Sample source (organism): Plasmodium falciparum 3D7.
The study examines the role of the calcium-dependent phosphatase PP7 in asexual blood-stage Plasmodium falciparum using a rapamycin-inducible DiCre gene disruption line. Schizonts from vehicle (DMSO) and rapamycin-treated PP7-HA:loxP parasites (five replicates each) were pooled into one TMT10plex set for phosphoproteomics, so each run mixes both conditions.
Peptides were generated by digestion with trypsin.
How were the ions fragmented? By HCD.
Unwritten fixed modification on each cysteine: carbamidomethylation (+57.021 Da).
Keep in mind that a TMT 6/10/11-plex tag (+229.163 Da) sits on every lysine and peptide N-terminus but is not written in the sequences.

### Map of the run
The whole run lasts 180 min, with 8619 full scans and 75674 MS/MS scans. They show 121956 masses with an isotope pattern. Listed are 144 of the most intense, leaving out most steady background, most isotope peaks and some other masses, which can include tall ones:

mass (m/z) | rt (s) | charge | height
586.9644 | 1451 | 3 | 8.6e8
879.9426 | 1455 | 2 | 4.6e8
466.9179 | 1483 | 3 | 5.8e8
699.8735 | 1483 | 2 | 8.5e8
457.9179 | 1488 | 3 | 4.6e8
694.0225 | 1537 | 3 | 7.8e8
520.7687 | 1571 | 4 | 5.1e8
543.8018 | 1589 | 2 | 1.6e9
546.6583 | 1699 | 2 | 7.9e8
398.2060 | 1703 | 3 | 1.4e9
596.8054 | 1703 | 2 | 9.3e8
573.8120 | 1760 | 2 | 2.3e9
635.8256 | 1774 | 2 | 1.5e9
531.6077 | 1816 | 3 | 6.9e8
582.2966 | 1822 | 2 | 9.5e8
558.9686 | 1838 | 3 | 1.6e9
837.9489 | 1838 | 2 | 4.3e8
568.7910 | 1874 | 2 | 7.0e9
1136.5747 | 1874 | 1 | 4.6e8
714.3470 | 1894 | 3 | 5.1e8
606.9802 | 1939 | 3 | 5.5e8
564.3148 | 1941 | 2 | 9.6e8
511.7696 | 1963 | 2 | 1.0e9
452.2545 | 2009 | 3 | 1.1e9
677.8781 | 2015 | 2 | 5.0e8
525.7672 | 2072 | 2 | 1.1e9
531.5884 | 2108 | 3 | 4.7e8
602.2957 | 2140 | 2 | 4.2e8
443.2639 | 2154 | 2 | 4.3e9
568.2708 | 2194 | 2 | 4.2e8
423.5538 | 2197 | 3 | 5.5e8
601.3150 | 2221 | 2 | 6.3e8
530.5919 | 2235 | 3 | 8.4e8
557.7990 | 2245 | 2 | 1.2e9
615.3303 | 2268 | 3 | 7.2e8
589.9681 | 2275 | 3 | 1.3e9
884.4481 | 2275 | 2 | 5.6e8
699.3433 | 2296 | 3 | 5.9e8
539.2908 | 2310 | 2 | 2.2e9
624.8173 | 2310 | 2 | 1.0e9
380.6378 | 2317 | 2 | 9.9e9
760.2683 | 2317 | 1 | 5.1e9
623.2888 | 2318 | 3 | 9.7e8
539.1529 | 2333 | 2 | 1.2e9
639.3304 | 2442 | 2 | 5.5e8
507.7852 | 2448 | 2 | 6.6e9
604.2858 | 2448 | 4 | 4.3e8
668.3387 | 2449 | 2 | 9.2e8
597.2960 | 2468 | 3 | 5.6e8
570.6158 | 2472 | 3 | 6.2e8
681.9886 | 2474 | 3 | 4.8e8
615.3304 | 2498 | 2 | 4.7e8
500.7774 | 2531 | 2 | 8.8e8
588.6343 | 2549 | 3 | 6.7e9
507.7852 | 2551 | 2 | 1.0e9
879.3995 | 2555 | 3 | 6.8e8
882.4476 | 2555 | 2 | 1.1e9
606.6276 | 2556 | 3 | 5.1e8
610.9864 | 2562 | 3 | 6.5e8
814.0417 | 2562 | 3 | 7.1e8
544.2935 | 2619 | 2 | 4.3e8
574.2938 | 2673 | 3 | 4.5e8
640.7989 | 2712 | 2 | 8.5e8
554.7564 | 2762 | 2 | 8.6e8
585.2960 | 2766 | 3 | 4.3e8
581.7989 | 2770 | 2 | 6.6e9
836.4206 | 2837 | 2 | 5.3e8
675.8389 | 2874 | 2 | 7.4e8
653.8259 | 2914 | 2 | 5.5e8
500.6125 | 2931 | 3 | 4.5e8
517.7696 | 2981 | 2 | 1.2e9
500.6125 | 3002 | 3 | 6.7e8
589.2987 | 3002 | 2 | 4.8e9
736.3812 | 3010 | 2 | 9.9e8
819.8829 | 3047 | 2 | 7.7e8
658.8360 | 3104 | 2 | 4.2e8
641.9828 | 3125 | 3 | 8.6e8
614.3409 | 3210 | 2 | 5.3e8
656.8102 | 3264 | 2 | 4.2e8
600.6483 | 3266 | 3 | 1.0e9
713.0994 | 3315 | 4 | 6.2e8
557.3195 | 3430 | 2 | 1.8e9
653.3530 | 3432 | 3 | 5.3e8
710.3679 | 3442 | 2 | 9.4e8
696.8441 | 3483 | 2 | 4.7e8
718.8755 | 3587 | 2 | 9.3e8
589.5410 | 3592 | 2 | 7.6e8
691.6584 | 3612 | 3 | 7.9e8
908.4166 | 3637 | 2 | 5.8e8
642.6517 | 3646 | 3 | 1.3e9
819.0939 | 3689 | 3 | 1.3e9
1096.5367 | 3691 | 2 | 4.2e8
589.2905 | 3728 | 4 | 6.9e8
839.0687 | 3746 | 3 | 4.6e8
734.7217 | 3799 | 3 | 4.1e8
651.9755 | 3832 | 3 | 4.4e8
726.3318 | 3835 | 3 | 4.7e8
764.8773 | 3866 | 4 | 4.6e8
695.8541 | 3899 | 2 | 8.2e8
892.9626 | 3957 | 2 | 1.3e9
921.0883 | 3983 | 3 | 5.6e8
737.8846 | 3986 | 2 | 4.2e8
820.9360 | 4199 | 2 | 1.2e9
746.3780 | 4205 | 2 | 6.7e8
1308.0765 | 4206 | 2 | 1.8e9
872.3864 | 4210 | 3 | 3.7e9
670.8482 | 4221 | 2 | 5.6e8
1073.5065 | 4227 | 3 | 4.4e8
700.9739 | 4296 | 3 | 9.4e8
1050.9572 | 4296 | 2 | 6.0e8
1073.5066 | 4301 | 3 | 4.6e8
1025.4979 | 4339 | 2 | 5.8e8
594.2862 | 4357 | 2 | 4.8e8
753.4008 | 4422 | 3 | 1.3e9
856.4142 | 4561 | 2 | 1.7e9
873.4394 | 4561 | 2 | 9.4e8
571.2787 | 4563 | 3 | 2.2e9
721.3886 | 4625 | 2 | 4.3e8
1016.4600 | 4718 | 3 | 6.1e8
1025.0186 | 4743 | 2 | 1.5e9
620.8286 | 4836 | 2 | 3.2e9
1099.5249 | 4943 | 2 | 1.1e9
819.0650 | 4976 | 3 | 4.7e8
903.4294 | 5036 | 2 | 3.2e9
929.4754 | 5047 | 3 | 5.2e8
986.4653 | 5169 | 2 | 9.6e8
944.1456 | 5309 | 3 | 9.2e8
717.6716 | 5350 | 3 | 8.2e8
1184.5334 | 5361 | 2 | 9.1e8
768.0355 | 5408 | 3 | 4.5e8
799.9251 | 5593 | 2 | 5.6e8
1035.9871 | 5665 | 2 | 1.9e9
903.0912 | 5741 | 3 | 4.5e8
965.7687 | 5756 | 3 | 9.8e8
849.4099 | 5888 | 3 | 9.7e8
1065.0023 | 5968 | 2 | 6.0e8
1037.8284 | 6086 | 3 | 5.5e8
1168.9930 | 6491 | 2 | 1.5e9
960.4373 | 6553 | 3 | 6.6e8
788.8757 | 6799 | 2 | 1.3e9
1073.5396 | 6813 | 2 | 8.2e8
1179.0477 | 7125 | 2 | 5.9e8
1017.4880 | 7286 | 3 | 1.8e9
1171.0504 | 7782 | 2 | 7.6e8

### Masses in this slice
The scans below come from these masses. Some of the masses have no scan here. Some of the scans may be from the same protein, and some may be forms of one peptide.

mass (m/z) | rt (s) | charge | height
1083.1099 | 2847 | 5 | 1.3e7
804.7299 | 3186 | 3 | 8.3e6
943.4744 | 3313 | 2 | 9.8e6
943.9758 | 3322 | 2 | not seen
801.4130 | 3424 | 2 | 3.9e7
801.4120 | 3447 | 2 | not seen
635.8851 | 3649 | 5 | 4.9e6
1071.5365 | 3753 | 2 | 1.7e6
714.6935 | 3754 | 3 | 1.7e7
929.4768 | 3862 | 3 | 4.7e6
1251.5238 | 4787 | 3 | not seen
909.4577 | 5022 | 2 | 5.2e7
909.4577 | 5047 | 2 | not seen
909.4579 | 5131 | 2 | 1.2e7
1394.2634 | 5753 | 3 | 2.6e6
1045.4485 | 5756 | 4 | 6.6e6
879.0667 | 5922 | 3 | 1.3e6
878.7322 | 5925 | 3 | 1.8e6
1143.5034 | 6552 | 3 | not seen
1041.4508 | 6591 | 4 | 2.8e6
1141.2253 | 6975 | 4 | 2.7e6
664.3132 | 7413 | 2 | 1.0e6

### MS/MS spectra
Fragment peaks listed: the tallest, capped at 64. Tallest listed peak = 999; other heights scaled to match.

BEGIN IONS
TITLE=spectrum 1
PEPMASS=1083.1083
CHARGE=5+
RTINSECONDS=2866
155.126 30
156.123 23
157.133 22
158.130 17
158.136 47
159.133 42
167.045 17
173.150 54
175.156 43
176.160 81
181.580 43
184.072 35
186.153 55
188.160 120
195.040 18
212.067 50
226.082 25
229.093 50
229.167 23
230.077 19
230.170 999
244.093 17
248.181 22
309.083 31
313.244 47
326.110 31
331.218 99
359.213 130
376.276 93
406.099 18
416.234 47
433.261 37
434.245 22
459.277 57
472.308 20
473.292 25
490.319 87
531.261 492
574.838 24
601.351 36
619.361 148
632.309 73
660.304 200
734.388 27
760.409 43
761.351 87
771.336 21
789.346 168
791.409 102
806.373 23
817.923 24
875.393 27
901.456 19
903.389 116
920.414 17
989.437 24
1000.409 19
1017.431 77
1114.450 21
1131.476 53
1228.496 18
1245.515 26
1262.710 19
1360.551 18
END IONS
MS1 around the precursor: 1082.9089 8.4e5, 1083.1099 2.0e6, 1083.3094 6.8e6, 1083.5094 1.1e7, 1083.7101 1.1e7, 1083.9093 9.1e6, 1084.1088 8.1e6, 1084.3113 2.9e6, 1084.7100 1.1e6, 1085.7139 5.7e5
Fragment matches: -
Interpretation: unassigned

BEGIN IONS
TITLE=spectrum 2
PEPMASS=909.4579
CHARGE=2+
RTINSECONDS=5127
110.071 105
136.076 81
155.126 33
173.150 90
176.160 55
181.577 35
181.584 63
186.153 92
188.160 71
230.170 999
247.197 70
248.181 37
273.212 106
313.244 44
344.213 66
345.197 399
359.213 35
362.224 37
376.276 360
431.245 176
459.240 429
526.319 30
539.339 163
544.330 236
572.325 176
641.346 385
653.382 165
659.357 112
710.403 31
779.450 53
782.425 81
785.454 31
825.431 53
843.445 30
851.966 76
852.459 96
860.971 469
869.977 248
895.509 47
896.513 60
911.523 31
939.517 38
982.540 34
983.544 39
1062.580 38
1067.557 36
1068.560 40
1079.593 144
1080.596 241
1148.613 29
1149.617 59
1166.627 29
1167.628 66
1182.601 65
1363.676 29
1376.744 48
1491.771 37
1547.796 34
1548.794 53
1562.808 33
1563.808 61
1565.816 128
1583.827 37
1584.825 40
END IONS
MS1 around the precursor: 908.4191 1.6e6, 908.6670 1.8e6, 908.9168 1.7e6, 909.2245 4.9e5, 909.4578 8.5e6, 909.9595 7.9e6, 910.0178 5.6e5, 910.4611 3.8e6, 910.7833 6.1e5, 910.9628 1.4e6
Fragment matches:
376.28  y1 +K
539.34  y2 +Y
653.38  y3 +N
782.43  y4 +E
895.51  y5 +L
982.54  y6 +S
1079.59  y7 +P
345.20  b1 +D
459.24  b2 +N
572.33  b3 +I
1148.61  y8-H3PO4
641.35  b4-H3PO4
825.43  b6-H3PO4
1067.56  b8-H3PO4
431.25  a2
544.33  a3
136.08  immonium Y
230.17  whole tag
983.54  y6 isotope
1068.56  b8-H3PO4 isotope
Interpretation: DNIS[+79.9663]PSLENYK
Confidence in the match: almost certain
Alternative assignments: none close
Source protein: CDC73 domain-containing protein, putative (PF3D7_0520700, Q8I3Q4)

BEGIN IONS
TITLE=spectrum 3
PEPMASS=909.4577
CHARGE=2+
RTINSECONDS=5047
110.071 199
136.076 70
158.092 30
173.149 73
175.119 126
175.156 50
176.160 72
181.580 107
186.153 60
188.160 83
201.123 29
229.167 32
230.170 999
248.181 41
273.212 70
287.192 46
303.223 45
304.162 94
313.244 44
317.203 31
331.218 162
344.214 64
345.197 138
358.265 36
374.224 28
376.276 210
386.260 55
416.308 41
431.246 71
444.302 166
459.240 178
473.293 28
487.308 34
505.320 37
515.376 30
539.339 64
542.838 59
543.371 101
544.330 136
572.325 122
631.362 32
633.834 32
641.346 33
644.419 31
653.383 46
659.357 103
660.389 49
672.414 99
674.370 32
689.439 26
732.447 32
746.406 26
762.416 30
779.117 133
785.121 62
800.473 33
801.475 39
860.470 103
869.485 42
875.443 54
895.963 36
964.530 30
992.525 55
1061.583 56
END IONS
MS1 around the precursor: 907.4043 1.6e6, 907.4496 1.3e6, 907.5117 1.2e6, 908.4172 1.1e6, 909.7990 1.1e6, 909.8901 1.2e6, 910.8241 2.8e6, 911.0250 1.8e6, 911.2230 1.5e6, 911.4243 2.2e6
Same precursor as scan 2. A modification may sit on another residue here, which would move the fragments between the two sites. The peaks in common include scan 2's b1, b2, b3, y1, y2 and y3.
Fragment matches:
376.28  y1 +K
539.34  y2 +Y
653.38  y3 +N
345.20  b1 +D
459.24  b2 +N
572.33  b3 +I
659.36  b4 +S
358.27  y1-H2O
964.53  y6-H3PO4
1061.58  y7-H3PO4
641.35  b4-H2O
317.20  a1
431.25  a2
544.33  a3
631.36  a4
860.47  p-H3PO4++
136.08  immonium Y
230.17  whole tag
Interpretation: DNISPS[+79.9663]LENYK
Confidence in the match: almost certain
Alternative assignments: none close
Source protein: CDC73 domain-containing protein, putative (PF3D7_0520700, Q8I3Q4)

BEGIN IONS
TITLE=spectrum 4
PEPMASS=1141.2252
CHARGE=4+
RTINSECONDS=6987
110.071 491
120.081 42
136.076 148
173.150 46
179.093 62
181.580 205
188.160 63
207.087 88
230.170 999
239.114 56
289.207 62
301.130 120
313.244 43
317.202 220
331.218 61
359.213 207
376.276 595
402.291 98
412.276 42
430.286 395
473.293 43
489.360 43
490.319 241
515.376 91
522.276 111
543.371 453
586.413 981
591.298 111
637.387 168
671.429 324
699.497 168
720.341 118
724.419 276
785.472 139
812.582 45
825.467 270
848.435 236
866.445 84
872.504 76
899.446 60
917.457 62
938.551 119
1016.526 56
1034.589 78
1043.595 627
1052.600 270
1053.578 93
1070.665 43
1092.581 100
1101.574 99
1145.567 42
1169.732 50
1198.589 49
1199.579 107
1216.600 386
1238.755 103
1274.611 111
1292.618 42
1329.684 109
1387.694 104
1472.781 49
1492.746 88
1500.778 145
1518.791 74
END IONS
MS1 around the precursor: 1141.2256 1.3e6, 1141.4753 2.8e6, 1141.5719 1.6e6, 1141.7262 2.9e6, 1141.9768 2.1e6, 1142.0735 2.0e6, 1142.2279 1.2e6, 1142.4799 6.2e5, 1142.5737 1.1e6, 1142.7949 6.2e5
Fragment matches: -
Interpretation: no confident match

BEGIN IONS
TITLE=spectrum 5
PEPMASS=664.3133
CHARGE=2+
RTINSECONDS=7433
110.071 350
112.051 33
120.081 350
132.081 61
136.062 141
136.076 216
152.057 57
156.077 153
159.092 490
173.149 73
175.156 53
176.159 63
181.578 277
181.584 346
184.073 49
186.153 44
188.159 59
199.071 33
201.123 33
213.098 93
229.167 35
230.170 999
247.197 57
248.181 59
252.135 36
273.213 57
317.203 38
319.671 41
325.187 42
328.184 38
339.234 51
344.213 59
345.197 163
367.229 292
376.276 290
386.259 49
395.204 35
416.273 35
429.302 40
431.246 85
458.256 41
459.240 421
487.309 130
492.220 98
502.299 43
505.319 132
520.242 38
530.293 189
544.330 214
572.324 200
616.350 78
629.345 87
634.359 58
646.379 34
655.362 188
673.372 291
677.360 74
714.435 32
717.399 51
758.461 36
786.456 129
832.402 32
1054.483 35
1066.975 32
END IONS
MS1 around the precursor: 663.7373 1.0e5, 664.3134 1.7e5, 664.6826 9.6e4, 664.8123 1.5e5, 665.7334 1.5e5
Fragment matches: -
Interpretation: not identified

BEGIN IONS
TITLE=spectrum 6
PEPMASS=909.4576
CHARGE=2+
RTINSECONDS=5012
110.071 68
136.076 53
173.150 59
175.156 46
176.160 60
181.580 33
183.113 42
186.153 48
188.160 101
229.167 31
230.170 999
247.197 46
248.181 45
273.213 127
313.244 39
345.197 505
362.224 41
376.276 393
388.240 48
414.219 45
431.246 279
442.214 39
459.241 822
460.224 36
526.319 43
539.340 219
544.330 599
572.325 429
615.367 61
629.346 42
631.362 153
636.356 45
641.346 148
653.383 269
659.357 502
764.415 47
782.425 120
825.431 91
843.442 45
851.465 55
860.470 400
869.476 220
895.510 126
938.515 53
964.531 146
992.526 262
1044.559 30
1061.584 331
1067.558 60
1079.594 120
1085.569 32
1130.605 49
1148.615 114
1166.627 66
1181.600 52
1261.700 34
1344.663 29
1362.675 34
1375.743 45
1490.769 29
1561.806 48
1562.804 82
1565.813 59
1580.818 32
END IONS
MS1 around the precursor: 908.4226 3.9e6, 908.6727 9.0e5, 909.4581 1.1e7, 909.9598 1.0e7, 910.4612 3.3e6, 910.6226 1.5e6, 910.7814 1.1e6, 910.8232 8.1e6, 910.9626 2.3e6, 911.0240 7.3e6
The same precursor as scan 3. The peaks in common include that scan's b1, b2, b3, b4, y1, y2 and y3.
Fragment matches:
376.28  y1 +K
539.34  y2 +Y
653.38  y3 +N
782.43  y4 +E
895.51  y5 +L
345.20  b1 +D
459.24  b2 +N
572.33  b3 +I
659.36  b4 +S
636.36  y3-NH3
764.42  y4-H2O
964.53  y6-H3PO4
1061.58  y7-H3PO4
1148.62  y8-H3PO4
1261.70  y9-H3PO4
1375.74  y10-H3PO4
442.21  b2-NH3
641.35  b4-H2O
825.43  b6-H3PO4
938.52  b7-H3PO4
1067.56  b8-H3PO4
1181.60  b9-H3PO4
1344.66  b10-H3PO4
431.25  a2
544.33  a3
631.36  a4
860.47  p-H3PO4++
136.08  immonium Y
230.17  whole tag
Interpretation: DNISPS[+79.9663]LENYK
Confidence in the match: highly likely
Alternative assignments: none close
Source protein: CDC73 domain-containing protein, putative (PF3D7_0520700, Q8I3Q4)

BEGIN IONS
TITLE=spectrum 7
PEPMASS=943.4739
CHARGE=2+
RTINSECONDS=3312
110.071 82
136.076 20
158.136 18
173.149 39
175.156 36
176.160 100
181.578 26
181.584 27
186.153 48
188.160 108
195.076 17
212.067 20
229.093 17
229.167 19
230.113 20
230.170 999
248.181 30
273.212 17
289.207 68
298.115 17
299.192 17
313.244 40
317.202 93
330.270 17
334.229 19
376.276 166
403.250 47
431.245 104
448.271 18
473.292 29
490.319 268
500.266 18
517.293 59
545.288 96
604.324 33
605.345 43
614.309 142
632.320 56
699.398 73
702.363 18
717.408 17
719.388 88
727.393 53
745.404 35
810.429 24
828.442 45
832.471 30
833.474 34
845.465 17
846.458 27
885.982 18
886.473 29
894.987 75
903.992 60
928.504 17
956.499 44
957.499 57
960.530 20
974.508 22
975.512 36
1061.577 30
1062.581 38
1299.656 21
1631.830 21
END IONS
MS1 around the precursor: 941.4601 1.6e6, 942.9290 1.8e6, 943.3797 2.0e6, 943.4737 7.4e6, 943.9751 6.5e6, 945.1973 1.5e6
Fragment matches:
376.28  y1 +K
490.32  y2 +N
605.35  y3 +D
719.39  y4 +N
832.47  y5 +I
960.53  y6 +Q
317.20  b1 +S
431.25  b2 +N
545.29  b3 +N
632.32  b4 +S
745.40  b5 +I
473.29  y2-NH3
702.36  y4-NH3
614.31  b4-H2O
727.39  b5-H2O
828.44  b6-H3PO4
956.50  b7-H3PO4
289.21  a1
403.25  a2
517.29  a3
604.32  a4
717.41  a5
230.17  whole tag
Interpretation: SNNSIT[+79.9663]QINDNK
Confidence in the match: highly likely
Alternative assignments: SNNS[+79.9663]ITQINDNK (less likely)
Too few site-determining ions to place the modification firmly.
Source protein: Uncharacterized protein (PF3D7_1314100, Q8IEH3)

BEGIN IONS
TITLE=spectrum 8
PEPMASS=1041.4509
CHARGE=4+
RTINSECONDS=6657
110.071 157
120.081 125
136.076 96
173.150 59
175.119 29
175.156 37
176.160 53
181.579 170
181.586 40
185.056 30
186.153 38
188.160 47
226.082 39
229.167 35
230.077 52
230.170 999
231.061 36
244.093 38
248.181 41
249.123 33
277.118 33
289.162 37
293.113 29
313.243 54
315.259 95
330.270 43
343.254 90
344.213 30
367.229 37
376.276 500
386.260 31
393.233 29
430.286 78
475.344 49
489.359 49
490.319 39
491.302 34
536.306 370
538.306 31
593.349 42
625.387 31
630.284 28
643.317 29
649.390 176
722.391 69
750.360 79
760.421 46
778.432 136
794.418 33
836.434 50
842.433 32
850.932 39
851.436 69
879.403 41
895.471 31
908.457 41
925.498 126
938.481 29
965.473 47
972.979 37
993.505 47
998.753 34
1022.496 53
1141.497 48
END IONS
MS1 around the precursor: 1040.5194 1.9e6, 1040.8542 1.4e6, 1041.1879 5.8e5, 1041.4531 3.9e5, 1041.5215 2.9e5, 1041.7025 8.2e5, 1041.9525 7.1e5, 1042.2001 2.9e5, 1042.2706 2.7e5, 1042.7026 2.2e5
Fragment matches:
376.28  y1 +K
536.31  y2 +C
649.39  y3 +I
778.43  y4 +E
925.50  y5 +F
343.25  b1 +I
430.29  b2 +S
593.35  b3 +Y
722.39  b4 +E
836.43  b5 +N
965.47  b6 +E
1022.50  b7 +G
760.42  y4-H2O
850.93  b11-H3PO4++
315.26  a1
226.08  internal EN-H2O
230.08  internal DN
231.06  internal DD
244.09  internal EN
249.12  internal EF-CO
277.12  internal EF
293.11  internal YE
110.07  immonium H
120.08  immonium F
136.08  immonium Y
230.17  whole tag
851.44  b11-H3PO4++ isotope
Interpretation: ISYENEGHKS[+79.9663]DNEFDDNDDDDNMFEICK
Confidence in the match: almost certain
Alternative assignments: none close
Source protein: CDC73 domain-containing protein, putative (PF3D7_0520700, Q8I3Q4)

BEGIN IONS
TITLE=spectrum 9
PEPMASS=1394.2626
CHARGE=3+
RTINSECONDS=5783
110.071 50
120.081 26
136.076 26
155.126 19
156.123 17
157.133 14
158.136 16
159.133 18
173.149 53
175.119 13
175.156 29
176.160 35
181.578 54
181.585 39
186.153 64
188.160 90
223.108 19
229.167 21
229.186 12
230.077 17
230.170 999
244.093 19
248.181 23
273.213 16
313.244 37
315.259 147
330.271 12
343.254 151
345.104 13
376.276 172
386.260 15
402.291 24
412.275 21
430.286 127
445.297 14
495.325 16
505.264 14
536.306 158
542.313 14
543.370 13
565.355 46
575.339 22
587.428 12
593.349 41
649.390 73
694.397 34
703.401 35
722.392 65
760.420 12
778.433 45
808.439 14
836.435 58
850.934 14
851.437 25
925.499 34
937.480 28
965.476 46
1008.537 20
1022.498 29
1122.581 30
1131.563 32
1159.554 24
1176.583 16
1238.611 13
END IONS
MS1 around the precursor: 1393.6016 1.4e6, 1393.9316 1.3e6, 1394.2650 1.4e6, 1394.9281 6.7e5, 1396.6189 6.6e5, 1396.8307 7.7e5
Fragment matches:
376.28  y1 +K
536.31  y2 +C
649.39  y3 +I
778.43  y4 +E
925.50  y5 +F
343.25  b1 +I
430.29  b2 +S
593.35  b3 +Y
722.39  b4 +E
836.44  b5 +N
965.48  b6 +E
1022.50  b7 +G
1159.55  b8 +H
760.42  y4-H2O
1008.54  y6-CH4SO
1122.58  y7-CH4SO
412.28  b2-H2O
575.34  b3-H2O
850.93  b11-H3PO4++
315.26  a1
402.29  a2
565.36  a3
694.40  a4
808.44  a5
937.48  a6
1131.56  a8
230.08  internal DN
244.09  internal EN
345.10  internal DDN
495.33  internal HK
110.07  immonium H
120.08  immonium F
136.08  immonium Y
230.17  whole tag
851.44  b11-H3PO4++ isotope
Interpretation: ISYENEGHKS[+79.9663]DNEFDDNDDDDNM[+15.9949]FEICK isolated at M+2
Confidence in the match: highly likely
Alternative assignments: none close
Source protein: CDC73 domain-containing protein, putative (PF3D7_0520700, Q8I3Q4)

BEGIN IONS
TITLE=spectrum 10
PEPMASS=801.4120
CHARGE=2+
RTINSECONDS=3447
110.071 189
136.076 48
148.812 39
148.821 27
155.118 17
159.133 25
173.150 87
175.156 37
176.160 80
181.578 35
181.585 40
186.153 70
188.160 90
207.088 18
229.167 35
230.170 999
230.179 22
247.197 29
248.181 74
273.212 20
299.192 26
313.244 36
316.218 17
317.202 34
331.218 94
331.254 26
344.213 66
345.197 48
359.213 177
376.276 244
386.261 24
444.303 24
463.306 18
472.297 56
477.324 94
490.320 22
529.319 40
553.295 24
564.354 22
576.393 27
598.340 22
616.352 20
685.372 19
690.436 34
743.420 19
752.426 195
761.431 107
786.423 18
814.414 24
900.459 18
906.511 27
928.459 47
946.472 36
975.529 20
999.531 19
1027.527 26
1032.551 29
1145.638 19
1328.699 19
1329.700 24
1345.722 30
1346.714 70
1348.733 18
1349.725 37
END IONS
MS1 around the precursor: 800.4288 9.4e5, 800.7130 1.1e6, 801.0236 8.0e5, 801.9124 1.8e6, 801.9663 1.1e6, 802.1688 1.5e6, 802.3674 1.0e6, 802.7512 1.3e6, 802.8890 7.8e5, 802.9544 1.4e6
Fragment matches:
376.28  y1 +K
477.32  y2 +T
576.39  y3 +V
690.44  y4 +N
359.21  b1 +E
472.30  b2 +L
529.32  b3 +G
616.35  b4 +S
975.53  y7-H3PO4
1032.55  y8-H3PO4
1145.64  y9-H3PO4
598.34  b4-H2O
685.37  b5-H3PO4
814.41  b6-H3PO4
928.46  b7-H3PO4
1027.53  b8-H3PO4
331.22  a1
444.30  a2
752.43  p-H3PO4++
230.17  whole tag
Interpretation: ELGSS[+79.9663]ENVTK
Confidence in the match: about even
Alternative assignments: ELGS[+79.9663]SENVTK (about even)
Too few site-determining ions to place the modification firmly.
Source protein: Ribosome biogenesis protein BRX1, putative (PF3D7_0729400, Q8IBG5)

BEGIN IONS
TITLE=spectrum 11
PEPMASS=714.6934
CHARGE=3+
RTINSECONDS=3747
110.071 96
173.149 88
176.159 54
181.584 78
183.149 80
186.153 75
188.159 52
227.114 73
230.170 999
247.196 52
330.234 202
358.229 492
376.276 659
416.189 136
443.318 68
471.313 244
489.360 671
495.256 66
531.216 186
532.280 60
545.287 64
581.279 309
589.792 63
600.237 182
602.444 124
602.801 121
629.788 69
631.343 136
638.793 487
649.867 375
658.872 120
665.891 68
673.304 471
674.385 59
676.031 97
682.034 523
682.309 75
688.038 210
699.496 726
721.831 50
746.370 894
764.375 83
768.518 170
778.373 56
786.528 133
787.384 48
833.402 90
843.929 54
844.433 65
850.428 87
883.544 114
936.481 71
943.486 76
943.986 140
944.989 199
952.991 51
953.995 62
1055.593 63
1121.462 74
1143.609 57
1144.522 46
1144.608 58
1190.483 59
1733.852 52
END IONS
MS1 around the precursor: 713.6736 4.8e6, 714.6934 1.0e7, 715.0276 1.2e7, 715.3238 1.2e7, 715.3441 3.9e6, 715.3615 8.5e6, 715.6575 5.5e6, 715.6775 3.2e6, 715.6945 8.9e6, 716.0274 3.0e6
Fragment matches:
376.28  y1 +K
489.36  y2 +L
602.44  y3 +I
699.50  y4 +P
358.23  b1 +Q
471.31  b2 +I
631.34  b3 +C
746.37  b4 +D
833.40  b5 +S
495.26  b6++ +R
581.28  b8++ +GD
638.79  b9++ +D
768.52  y5-H3PO4
883.54  y6-H3PO4
1055.59  y8-H3PO4
649.87  y10-H3PO4++
843.93  y13-H3PO4++
1144.52  b8-NH3
629.79  b9-H2O++
673.30  b10-H3PO4++
721.83  b11-H3PO4++
778.37  b12-H3PO4++
330.23  a1
443.32  a2
682.03  p-H3PO4+++
416.19  internal DSRG
230.17  whole tag
844.43  y13-H3PO4++ isotope
Interpretation: QICDSRGDDS[+79.9663]PILK
Confidence in the match: almost certain
Alternative assignments: none close
Source protein: DNA helicase MCM9, putative (PF3D7_0416300, Q8I1S4)

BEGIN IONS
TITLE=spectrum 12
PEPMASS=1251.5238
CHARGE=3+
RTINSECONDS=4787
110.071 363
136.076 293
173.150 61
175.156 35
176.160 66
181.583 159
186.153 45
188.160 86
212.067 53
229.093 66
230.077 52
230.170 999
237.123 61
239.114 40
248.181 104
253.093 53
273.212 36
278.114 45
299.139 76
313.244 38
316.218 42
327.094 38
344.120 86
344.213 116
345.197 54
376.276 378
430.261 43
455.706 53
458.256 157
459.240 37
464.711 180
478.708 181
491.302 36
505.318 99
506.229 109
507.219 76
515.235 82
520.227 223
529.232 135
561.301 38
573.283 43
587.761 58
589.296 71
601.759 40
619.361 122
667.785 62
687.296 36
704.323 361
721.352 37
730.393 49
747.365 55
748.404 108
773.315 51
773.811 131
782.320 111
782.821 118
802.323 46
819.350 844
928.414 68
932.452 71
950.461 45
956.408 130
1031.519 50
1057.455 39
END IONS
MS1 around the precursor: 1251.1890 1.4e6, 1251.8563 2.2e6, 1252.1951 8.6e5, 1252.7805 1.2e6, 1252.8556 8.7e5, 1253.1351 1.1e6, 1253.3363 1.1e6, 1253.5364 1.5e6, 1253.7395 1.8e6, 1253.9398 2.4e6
Fragment matches:
376.28  y1 +K
505.32  y2 +E
619.36  y3 +N
748.40  y4 +E
344.21  b1 +N
458.26  b2 +N
589.30  b3 +M
704.32  b4 +D
819.35  b5 +D
956.41  b6 +H
478.71  b6++
1057.46  b7 +T
529.23  b7++
667.79  b9++ +YN
782.32  b11++ +ND
730.39  y4-H2O
932.45  y6-H3PO4
1031.52  y7-H3PO4
573.28  y8-H3PO4++
687.30  b4-NH3
802.32  b5-NH3
520.23  b7-H2O++
601.76  b8-H2O++
773.32  b11-H2O++
773.81  b11-NH3++
316.22  a1
430.26  a2
561.30  a3
928.41  a6
229.09  internal NN
230.08  internal ND
239.11  internal HT
253.09  internal DH
278.11  internal YN
344.12  internal NND
110.07  immonium H
136.08  immonium Y
230.17  whole tag
782.82  b11++ isotope
Interpretation: NNMDDHTYNNDLYYYNDNNVS[+79.9663]DENEK isolated at M+1
Confidence in the match: more likely than not
Alternative assignments: NNMDDHTYNNDLY[+79.9663]YYNDNNVSDENEK isolated at M+1 (less likely); NNMDDHTYNNDLYY[+79.9663]YNDNNVSDENEK isolated at M+1 (less likely); NNMDDHTYNNDLYYY[+79.9663]NDNNVSDENEK isolated at M+1 (less likely)
Too few site-determining ions to place the modification firmly.
Source protein: CDC73 domain-containing protein, putative (PF3D7_0520700, Q8I3Q4)

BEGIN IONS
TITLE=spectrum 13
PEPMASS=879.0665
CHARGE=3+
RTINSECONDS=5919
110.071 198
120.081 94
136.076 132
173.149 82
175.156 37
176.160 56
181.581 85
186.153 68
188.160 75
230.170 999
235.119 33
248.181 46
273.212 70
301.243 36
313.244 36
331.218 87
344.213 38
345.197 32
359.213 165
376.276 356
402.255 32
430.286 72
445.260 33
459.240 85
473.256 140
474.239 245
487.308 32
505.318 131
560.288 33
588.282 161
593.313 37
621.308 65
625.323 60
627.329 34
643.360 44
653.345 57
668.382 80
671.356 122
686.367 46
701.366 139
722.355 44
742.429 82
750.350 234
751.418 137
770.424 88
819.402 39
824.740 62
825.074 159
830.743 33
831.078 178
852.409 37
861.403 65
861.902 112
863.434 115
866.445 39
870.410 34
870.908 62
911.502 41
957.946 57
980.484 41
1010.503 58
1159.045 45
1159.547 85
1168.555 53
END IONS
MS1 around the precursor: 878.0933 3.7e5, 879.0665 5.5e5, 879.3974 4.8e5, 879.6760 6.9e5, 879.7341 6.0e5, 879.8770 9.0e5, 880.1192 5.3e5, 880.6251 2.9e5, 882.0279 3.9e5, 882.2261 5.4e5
Fragment matches:
376.28  y1 +K
505.32  y2 +E
668.38  y3 +Y
359.21  b1 +E
474.24  b2 +D
621.31  b3 +F
750.35  b4 +E
863.43  b5 +L
1010.50  b6 +F
487.31  y2-H2O
751.42  y4-CH4SO
866.45  y5-CH4SO
980.48  y6-CH4SO
625.32  b8-H3PO4++
861.40  b12-H3PO4++
331.22  a1
593.31  a3
722.36  a4
120.08  immonium F
136.08  immonium Y
230.17  whole tag
861.90  b12-H3PO4++ isotope
Interpretation: EDFELFRT[+79.9663]NENDM[+15.9949]YEK isolated at M+1
Confidence in the match: highly likely
Alternative assignments: none close
Source protein: DNA helicase MCM9, putative (PF3D7_0416300, Q8I1S4)

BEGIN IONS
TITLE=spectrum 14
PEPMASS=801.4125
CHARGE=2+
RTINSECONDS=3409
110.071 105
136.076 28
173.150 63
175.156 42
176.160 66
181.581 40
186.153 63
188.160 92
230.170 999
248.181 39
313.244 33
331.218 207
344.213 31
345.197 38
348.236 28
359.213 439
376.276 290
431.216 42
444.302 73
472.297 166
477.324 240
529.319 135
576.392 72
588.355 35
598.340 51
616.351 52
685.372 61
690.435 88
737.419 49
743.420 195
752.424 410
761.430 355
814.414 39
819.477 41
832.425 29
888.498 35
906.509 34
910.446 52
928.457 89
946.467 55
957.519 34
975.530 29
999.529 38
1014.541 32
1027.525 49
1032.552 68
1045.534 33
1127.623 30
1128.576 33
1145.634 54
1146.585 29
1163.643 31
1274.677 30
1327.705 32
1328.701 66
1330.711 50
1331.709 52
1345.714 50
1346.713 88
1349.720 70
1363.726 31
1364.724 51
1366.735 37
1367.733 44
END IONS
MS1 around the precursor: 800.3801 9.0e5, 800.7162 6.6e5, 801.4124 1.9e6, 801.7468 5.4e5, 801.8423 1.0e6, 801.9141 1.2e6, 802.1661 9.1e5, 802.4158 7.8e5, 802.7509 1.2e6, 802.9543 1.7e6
Fragment matches:
376.28  y1 +K
477.32  y2 +T
576.39  y3 +V
690.44  y4 +N
819.48  y5 +E
359.21  b1 +E
472.30  b2 +L
529.32  b3 +G
616.35  b4 +S
888.50  y6-H3PO4
975.53  y7-H3PO4
1032.55  y8-H3PO4
1145.63  y9-H3PO4
598.34  b4-H2O
685.37  b5-H3PO4
814.41  b6-H3PO4
928.46  b7-H3PO4
1027.53  b8-H3PO4
1128.58  b9-H3PO4
331.22  a1
444.30  a2
588.36  a4
752.42  p-H3PO4++
230.17  whole tag
Interpretation: ELGSS[+79.9663]ENVTK
Confidence in the match: more likely than not
Alternative assignments: ELGS[+79.9663]SENVTK (less likely)
Too few site-determining ions to place the modification firmly.
Source protein: Ribosome biogenesis protein BRX1, putative (PF3D7_0729400, Q8IBG5)

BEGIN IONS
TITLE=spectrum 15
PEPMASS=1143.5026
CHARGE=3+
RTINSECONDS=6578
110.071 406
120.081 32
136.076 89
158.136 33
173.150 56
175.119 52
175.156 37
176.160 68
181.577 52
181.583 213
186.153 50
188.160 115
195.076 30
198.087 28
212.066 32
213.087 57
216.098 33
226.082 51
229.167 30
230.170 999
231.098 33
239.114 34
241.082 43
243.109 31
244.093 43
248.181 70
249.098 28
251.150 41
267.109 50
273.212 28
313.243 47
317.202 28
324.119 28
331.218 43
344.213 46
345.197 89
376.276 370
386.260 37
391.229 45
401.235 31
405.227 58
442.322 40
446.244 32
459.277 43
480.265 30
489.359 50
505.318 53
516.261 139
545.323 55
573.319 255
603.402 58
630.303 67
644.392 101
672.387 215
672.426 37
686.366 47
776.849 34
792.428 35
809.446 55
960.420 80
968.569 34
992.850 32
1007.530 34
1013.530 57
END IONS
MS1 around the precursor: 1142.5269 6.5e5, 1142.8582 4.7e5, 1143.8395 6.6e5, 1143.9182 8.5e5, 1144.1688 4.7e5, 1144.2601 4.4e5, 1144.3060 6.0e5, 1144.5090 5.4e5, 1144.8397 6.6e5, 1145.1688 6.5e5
Fragment matches: -
Interpretation: no peptide assigned

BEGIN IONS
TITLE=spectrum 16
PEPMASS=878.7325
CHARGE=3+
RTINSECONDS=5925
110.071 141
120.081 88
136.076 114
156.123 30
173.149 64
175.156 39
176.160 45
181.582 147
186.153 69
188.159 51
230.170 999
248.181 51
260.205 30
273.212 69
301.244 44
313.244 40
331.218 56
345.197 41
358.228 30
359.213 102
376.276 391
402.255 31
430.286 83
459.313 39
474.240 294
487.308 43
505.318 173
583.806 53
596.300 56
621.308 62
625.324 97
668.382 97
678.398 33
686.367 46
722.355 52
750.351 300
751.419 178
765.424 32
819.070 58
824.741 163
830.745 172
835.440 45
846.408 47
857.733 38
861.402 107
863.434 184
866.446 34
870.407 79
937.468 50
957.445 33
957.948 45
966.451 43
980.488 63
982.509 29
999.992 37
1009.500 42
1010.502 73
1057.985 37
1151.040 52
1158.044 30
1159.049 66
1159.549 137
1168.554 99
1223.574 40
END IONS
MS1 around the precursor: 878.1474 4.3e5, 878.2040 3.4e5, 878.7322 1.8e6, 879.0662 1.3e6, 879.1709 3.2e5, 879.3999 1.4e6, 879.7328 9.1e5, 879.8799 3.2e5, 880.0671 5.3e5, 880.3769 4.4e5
Fragment matches:
376.28  y1 +K
505.32  y2 +E
668.38  y3 +Y
359.21  b1 +E
474.24  b2 +D
621.31  b3 +F
750.35  b4 +E
863.43  b5 +L
1010.50  b6 +F
583.81  b7++ +R
487.31  y2-H2O
751.42  y4-CH4SO
866.45  y5-CH4SO
980.49  y6-CH4SO
1223.57  y8-CH4SO
625.32  b8-H3PO4++
861.40  b12-H3PO4++
331.22  a1
722.36  a4
835.44  a5
982.51  a6
120.08  immonium F
136.08  immonium Y
230.17  whole tag
Interpretation: EDFELFRT[+79.9663]NENDM[+15.9949]YEK
Confidence in the match: almost certain
Alternative assignments: none close
Source protein: DNA helicase MCM9, putative (PF3D7_0416300, Q8I1S4)

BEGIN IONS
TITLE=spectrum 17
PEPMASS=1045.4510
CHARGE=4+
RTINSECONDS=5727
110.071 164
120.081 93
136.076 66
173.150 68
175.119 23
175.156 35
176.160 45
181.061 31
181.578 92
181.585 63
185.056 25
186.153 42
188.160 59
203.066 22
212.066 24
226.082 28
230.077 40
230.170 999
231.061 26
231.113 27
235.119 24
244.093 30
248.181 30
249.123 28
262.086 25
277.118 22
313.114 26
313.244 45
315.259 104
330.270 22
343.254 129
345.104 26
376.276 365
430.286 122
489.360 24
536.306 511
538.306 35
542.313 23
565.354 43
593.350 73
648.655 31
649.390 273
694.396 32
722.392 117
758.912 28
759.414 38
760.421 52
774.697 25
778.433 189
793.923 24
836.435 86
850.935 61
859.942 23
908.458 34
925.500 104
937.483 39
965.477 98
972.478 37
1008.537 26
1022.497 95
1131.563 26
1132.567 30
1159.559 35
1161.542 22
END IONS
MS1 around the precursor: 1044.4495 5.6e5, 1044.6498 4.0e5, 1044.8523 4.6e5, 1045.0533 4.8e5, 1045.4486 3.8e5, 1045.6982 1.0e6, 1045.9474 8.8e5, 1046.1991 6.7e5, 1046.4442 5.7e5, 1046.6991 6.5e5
Compared with scan 8, the neutral mass is about 16.00 Da heavier. Shared peaks include that scan's b5, b6, b7, y1, y2, y3, y4 and y5.
Fragment matches:
376.28  y1 +K
536.31  y2 +C
649.39  y3 +I
778.43  y4 +E
925.50  y5 +F
343.25  b1 +I
430.29  b2 +S
593.35  b3 +Y
722.39  b4 +E
836.44  b5 +N
965.48  b6 +E
1022.50  b7 +G
1159.56  b8 +H
758.91  b9++ +K
760.42  y4-H2O
1008.54  y6-CH4SO
850.94  b11-H3PO4++
972.48  b13-H3PO4++
315.26  a1
565.35  a3
694.40  a4
937.48  a6
1131.56  a8
203.07  internal DD-CO
226.08  internal EN-H2O
230.08  internal DN
231.06  internal DD
244.09  internal EN
249.12  internal EF-CO
262.09  internal NM[+15.9949]
277.12  internal EF
345.10  internal DDN
110.07  immonium H
120.08  immonium F
136.08  immonium Y
230.17  whole tag
759.41  b9++ isotope
1132.57  a8 isotope
Interpretation: ISYENEGHKS[+79.9663]DNEFDDNDDDDNM[+15.9949]FEICK
Confidence in the match: almost certain
Alternative assignments: none close
Source protein: CDC73 domain-containing protein, putative (PF3D7_0520700, Q8I3Q4)

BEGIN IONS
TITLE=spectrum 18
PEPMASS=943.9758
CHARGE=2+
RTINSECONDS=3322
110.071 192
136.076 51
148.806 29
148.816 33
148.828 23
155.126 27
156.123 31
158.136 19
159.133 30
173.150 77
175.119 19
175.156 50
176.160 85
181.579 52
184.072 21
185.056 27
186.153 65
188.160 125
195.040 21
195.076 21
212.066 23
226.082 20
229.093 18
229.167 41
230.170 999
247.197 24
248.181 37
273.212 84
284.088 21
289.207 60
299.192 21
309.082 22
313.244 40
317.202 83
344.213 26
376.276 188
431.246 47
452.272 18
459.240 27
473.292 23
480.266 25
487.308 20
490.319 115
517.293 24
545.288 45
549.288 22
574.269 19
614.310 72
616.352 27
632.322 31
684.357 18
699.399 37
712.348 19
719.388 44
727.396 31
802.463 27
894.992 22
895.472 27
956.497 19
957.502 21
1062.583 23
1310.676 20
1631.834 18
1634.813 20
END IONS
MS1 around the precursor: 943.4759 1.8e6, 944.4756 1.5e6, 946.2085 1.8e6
Fragment matches:
376.28  y1 +K
490.32  y2 +N
719.39  y4 +ND
317.20  b1 +S
431.25  b2 +N
545.29  b3 +N
632.32  b4 +S
473.29  y2-NH3
614.31  b4-H2O
727.40  b5-H2O
956.50  b7-H3PO4
289.21  a1
517.29  a3
230.17  whole tag
957.50  b7-H3PO4 isotope
Interpretation: SNNSIT[+79.9663]QINDNK isolated at M+1
Confidence in the match: highly likely
Alternative assignments: SNNS[+79.9663]ITQINDNK isolated at M+1 (less likely)
Too few site-determining ions to place the modification firmly.
Source protein: Uncharacterized protein (PF3D7_1314100, Q8IEH3)

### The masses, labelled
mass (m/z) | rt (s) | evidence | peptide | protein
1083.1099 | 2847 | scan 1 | unlabelled | -
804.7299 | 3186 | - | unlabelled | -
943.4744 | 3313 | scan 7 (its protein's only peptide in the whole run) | SNNSIT[+79.9663]QINDNK (site uncertain) | Uncharacterized protein (Q8IEH3) (rests on one peptide)
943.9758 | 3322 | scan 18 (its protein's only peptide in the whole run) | SNNSIT[+79.9663]QINDNK isolated at M+1 (site uncertain) | Uncharacterized protein (Q8IEH3) (rests on one peptide)
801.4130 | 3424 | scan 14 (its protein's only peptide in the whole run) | ELGSS[+79.9663]ENVTK (site uncertain) | Ribosome biogenesis protein BRX1, putative (Q8IBG5) (rests on one peptide)
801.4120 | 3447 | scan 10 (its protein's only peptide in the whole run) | ELGSS[+79.9663]ENVTK (site uncertain) | Ribosome biogenesis protein BRX1, putative (Q8IBG5) (rests on one peptide)
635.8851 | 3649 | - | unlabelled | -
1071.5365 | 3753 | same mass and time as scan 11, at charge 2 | QICDSRGDDS[+79.9663]PILK | DNA helicase MCM9, putative (Q8I1S4)
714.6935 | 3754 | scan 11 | QICDSRGDDS[+79.9663]PILK | DNA helicase MCM9, putative (Q8I1S4)
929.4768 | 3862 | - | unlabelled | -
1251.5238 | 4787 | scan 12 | NNMDDHTYNNDLYYYNDNNVS[+79.9663]DENEK isolated at M+1 (site uncertain) | CDC73 domain-containing protein, putative (Q8I3Q4)
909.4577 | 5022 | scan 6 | DNISPS[+79.9663]LENYK | CDC73 domain-containing protein, putative (Q8I3Q4)
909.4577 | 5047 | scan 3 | DNISPS[+79.9663]LENYK | CDC73 domain-containing protein, putative (Q8I3Q4)
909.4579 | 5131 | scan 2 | DNIS[+79.9663]PSLENYK | CDC73 domain-containing protein, putative (Q8I3Q4)
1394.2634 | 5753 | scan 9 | ISYENEGHKS[+79.9663]DNEFDDNDDDDNM[+15.9949]FEICK isolated at M+2 | CDC73 domain-containing protein, putative (Q8I3Q4)
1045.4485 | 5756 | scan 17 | ISYENEGHKS[+79.9663]DNEFDDNDDDDNM[+15.9949]FEICK | CDC73 domain-containing protein, putative (Q8I3Q4)
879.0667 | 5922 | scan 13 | EDFELFRT[+79.9663]NENDM[+15.9949]YEK isolated at M+1 | DNA helicase MCM9, putative (Q8I1S4)
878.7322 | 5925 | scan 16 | EDFELFRT[+79.9663]NENDM[+15.9949]YEK | DNA helicase MCM9, putative (Q8I1S4)
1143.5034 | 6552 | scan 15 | unlabelled | -
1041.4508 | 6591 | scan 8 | ISYENEGHKS[+79.9663]DNEFDDNDDDDNMFEICK | CDC73 domain-containing protein, putative (Q8I3Q4)
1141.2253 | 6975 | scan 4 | unlabelled | -
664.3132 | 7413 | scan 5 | unlabelled | -

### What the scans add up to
- Scans 2, 3, 6, 8, 9, 12 and 17: 3 peptides of CDC73 domain-containing protein, putative (PF3D7_0520700, Q8I3Q4). These scans cover residues 326-351, 485-495 and 607-634 of its 974 residues.
- Scans 11, 13 and 16: 2 peptides of DNA helicase MCM9, putative (PF3D7_0416300, Q8I1S4). These scans cover residues 276-291 and 782-795 of its 1465 residues.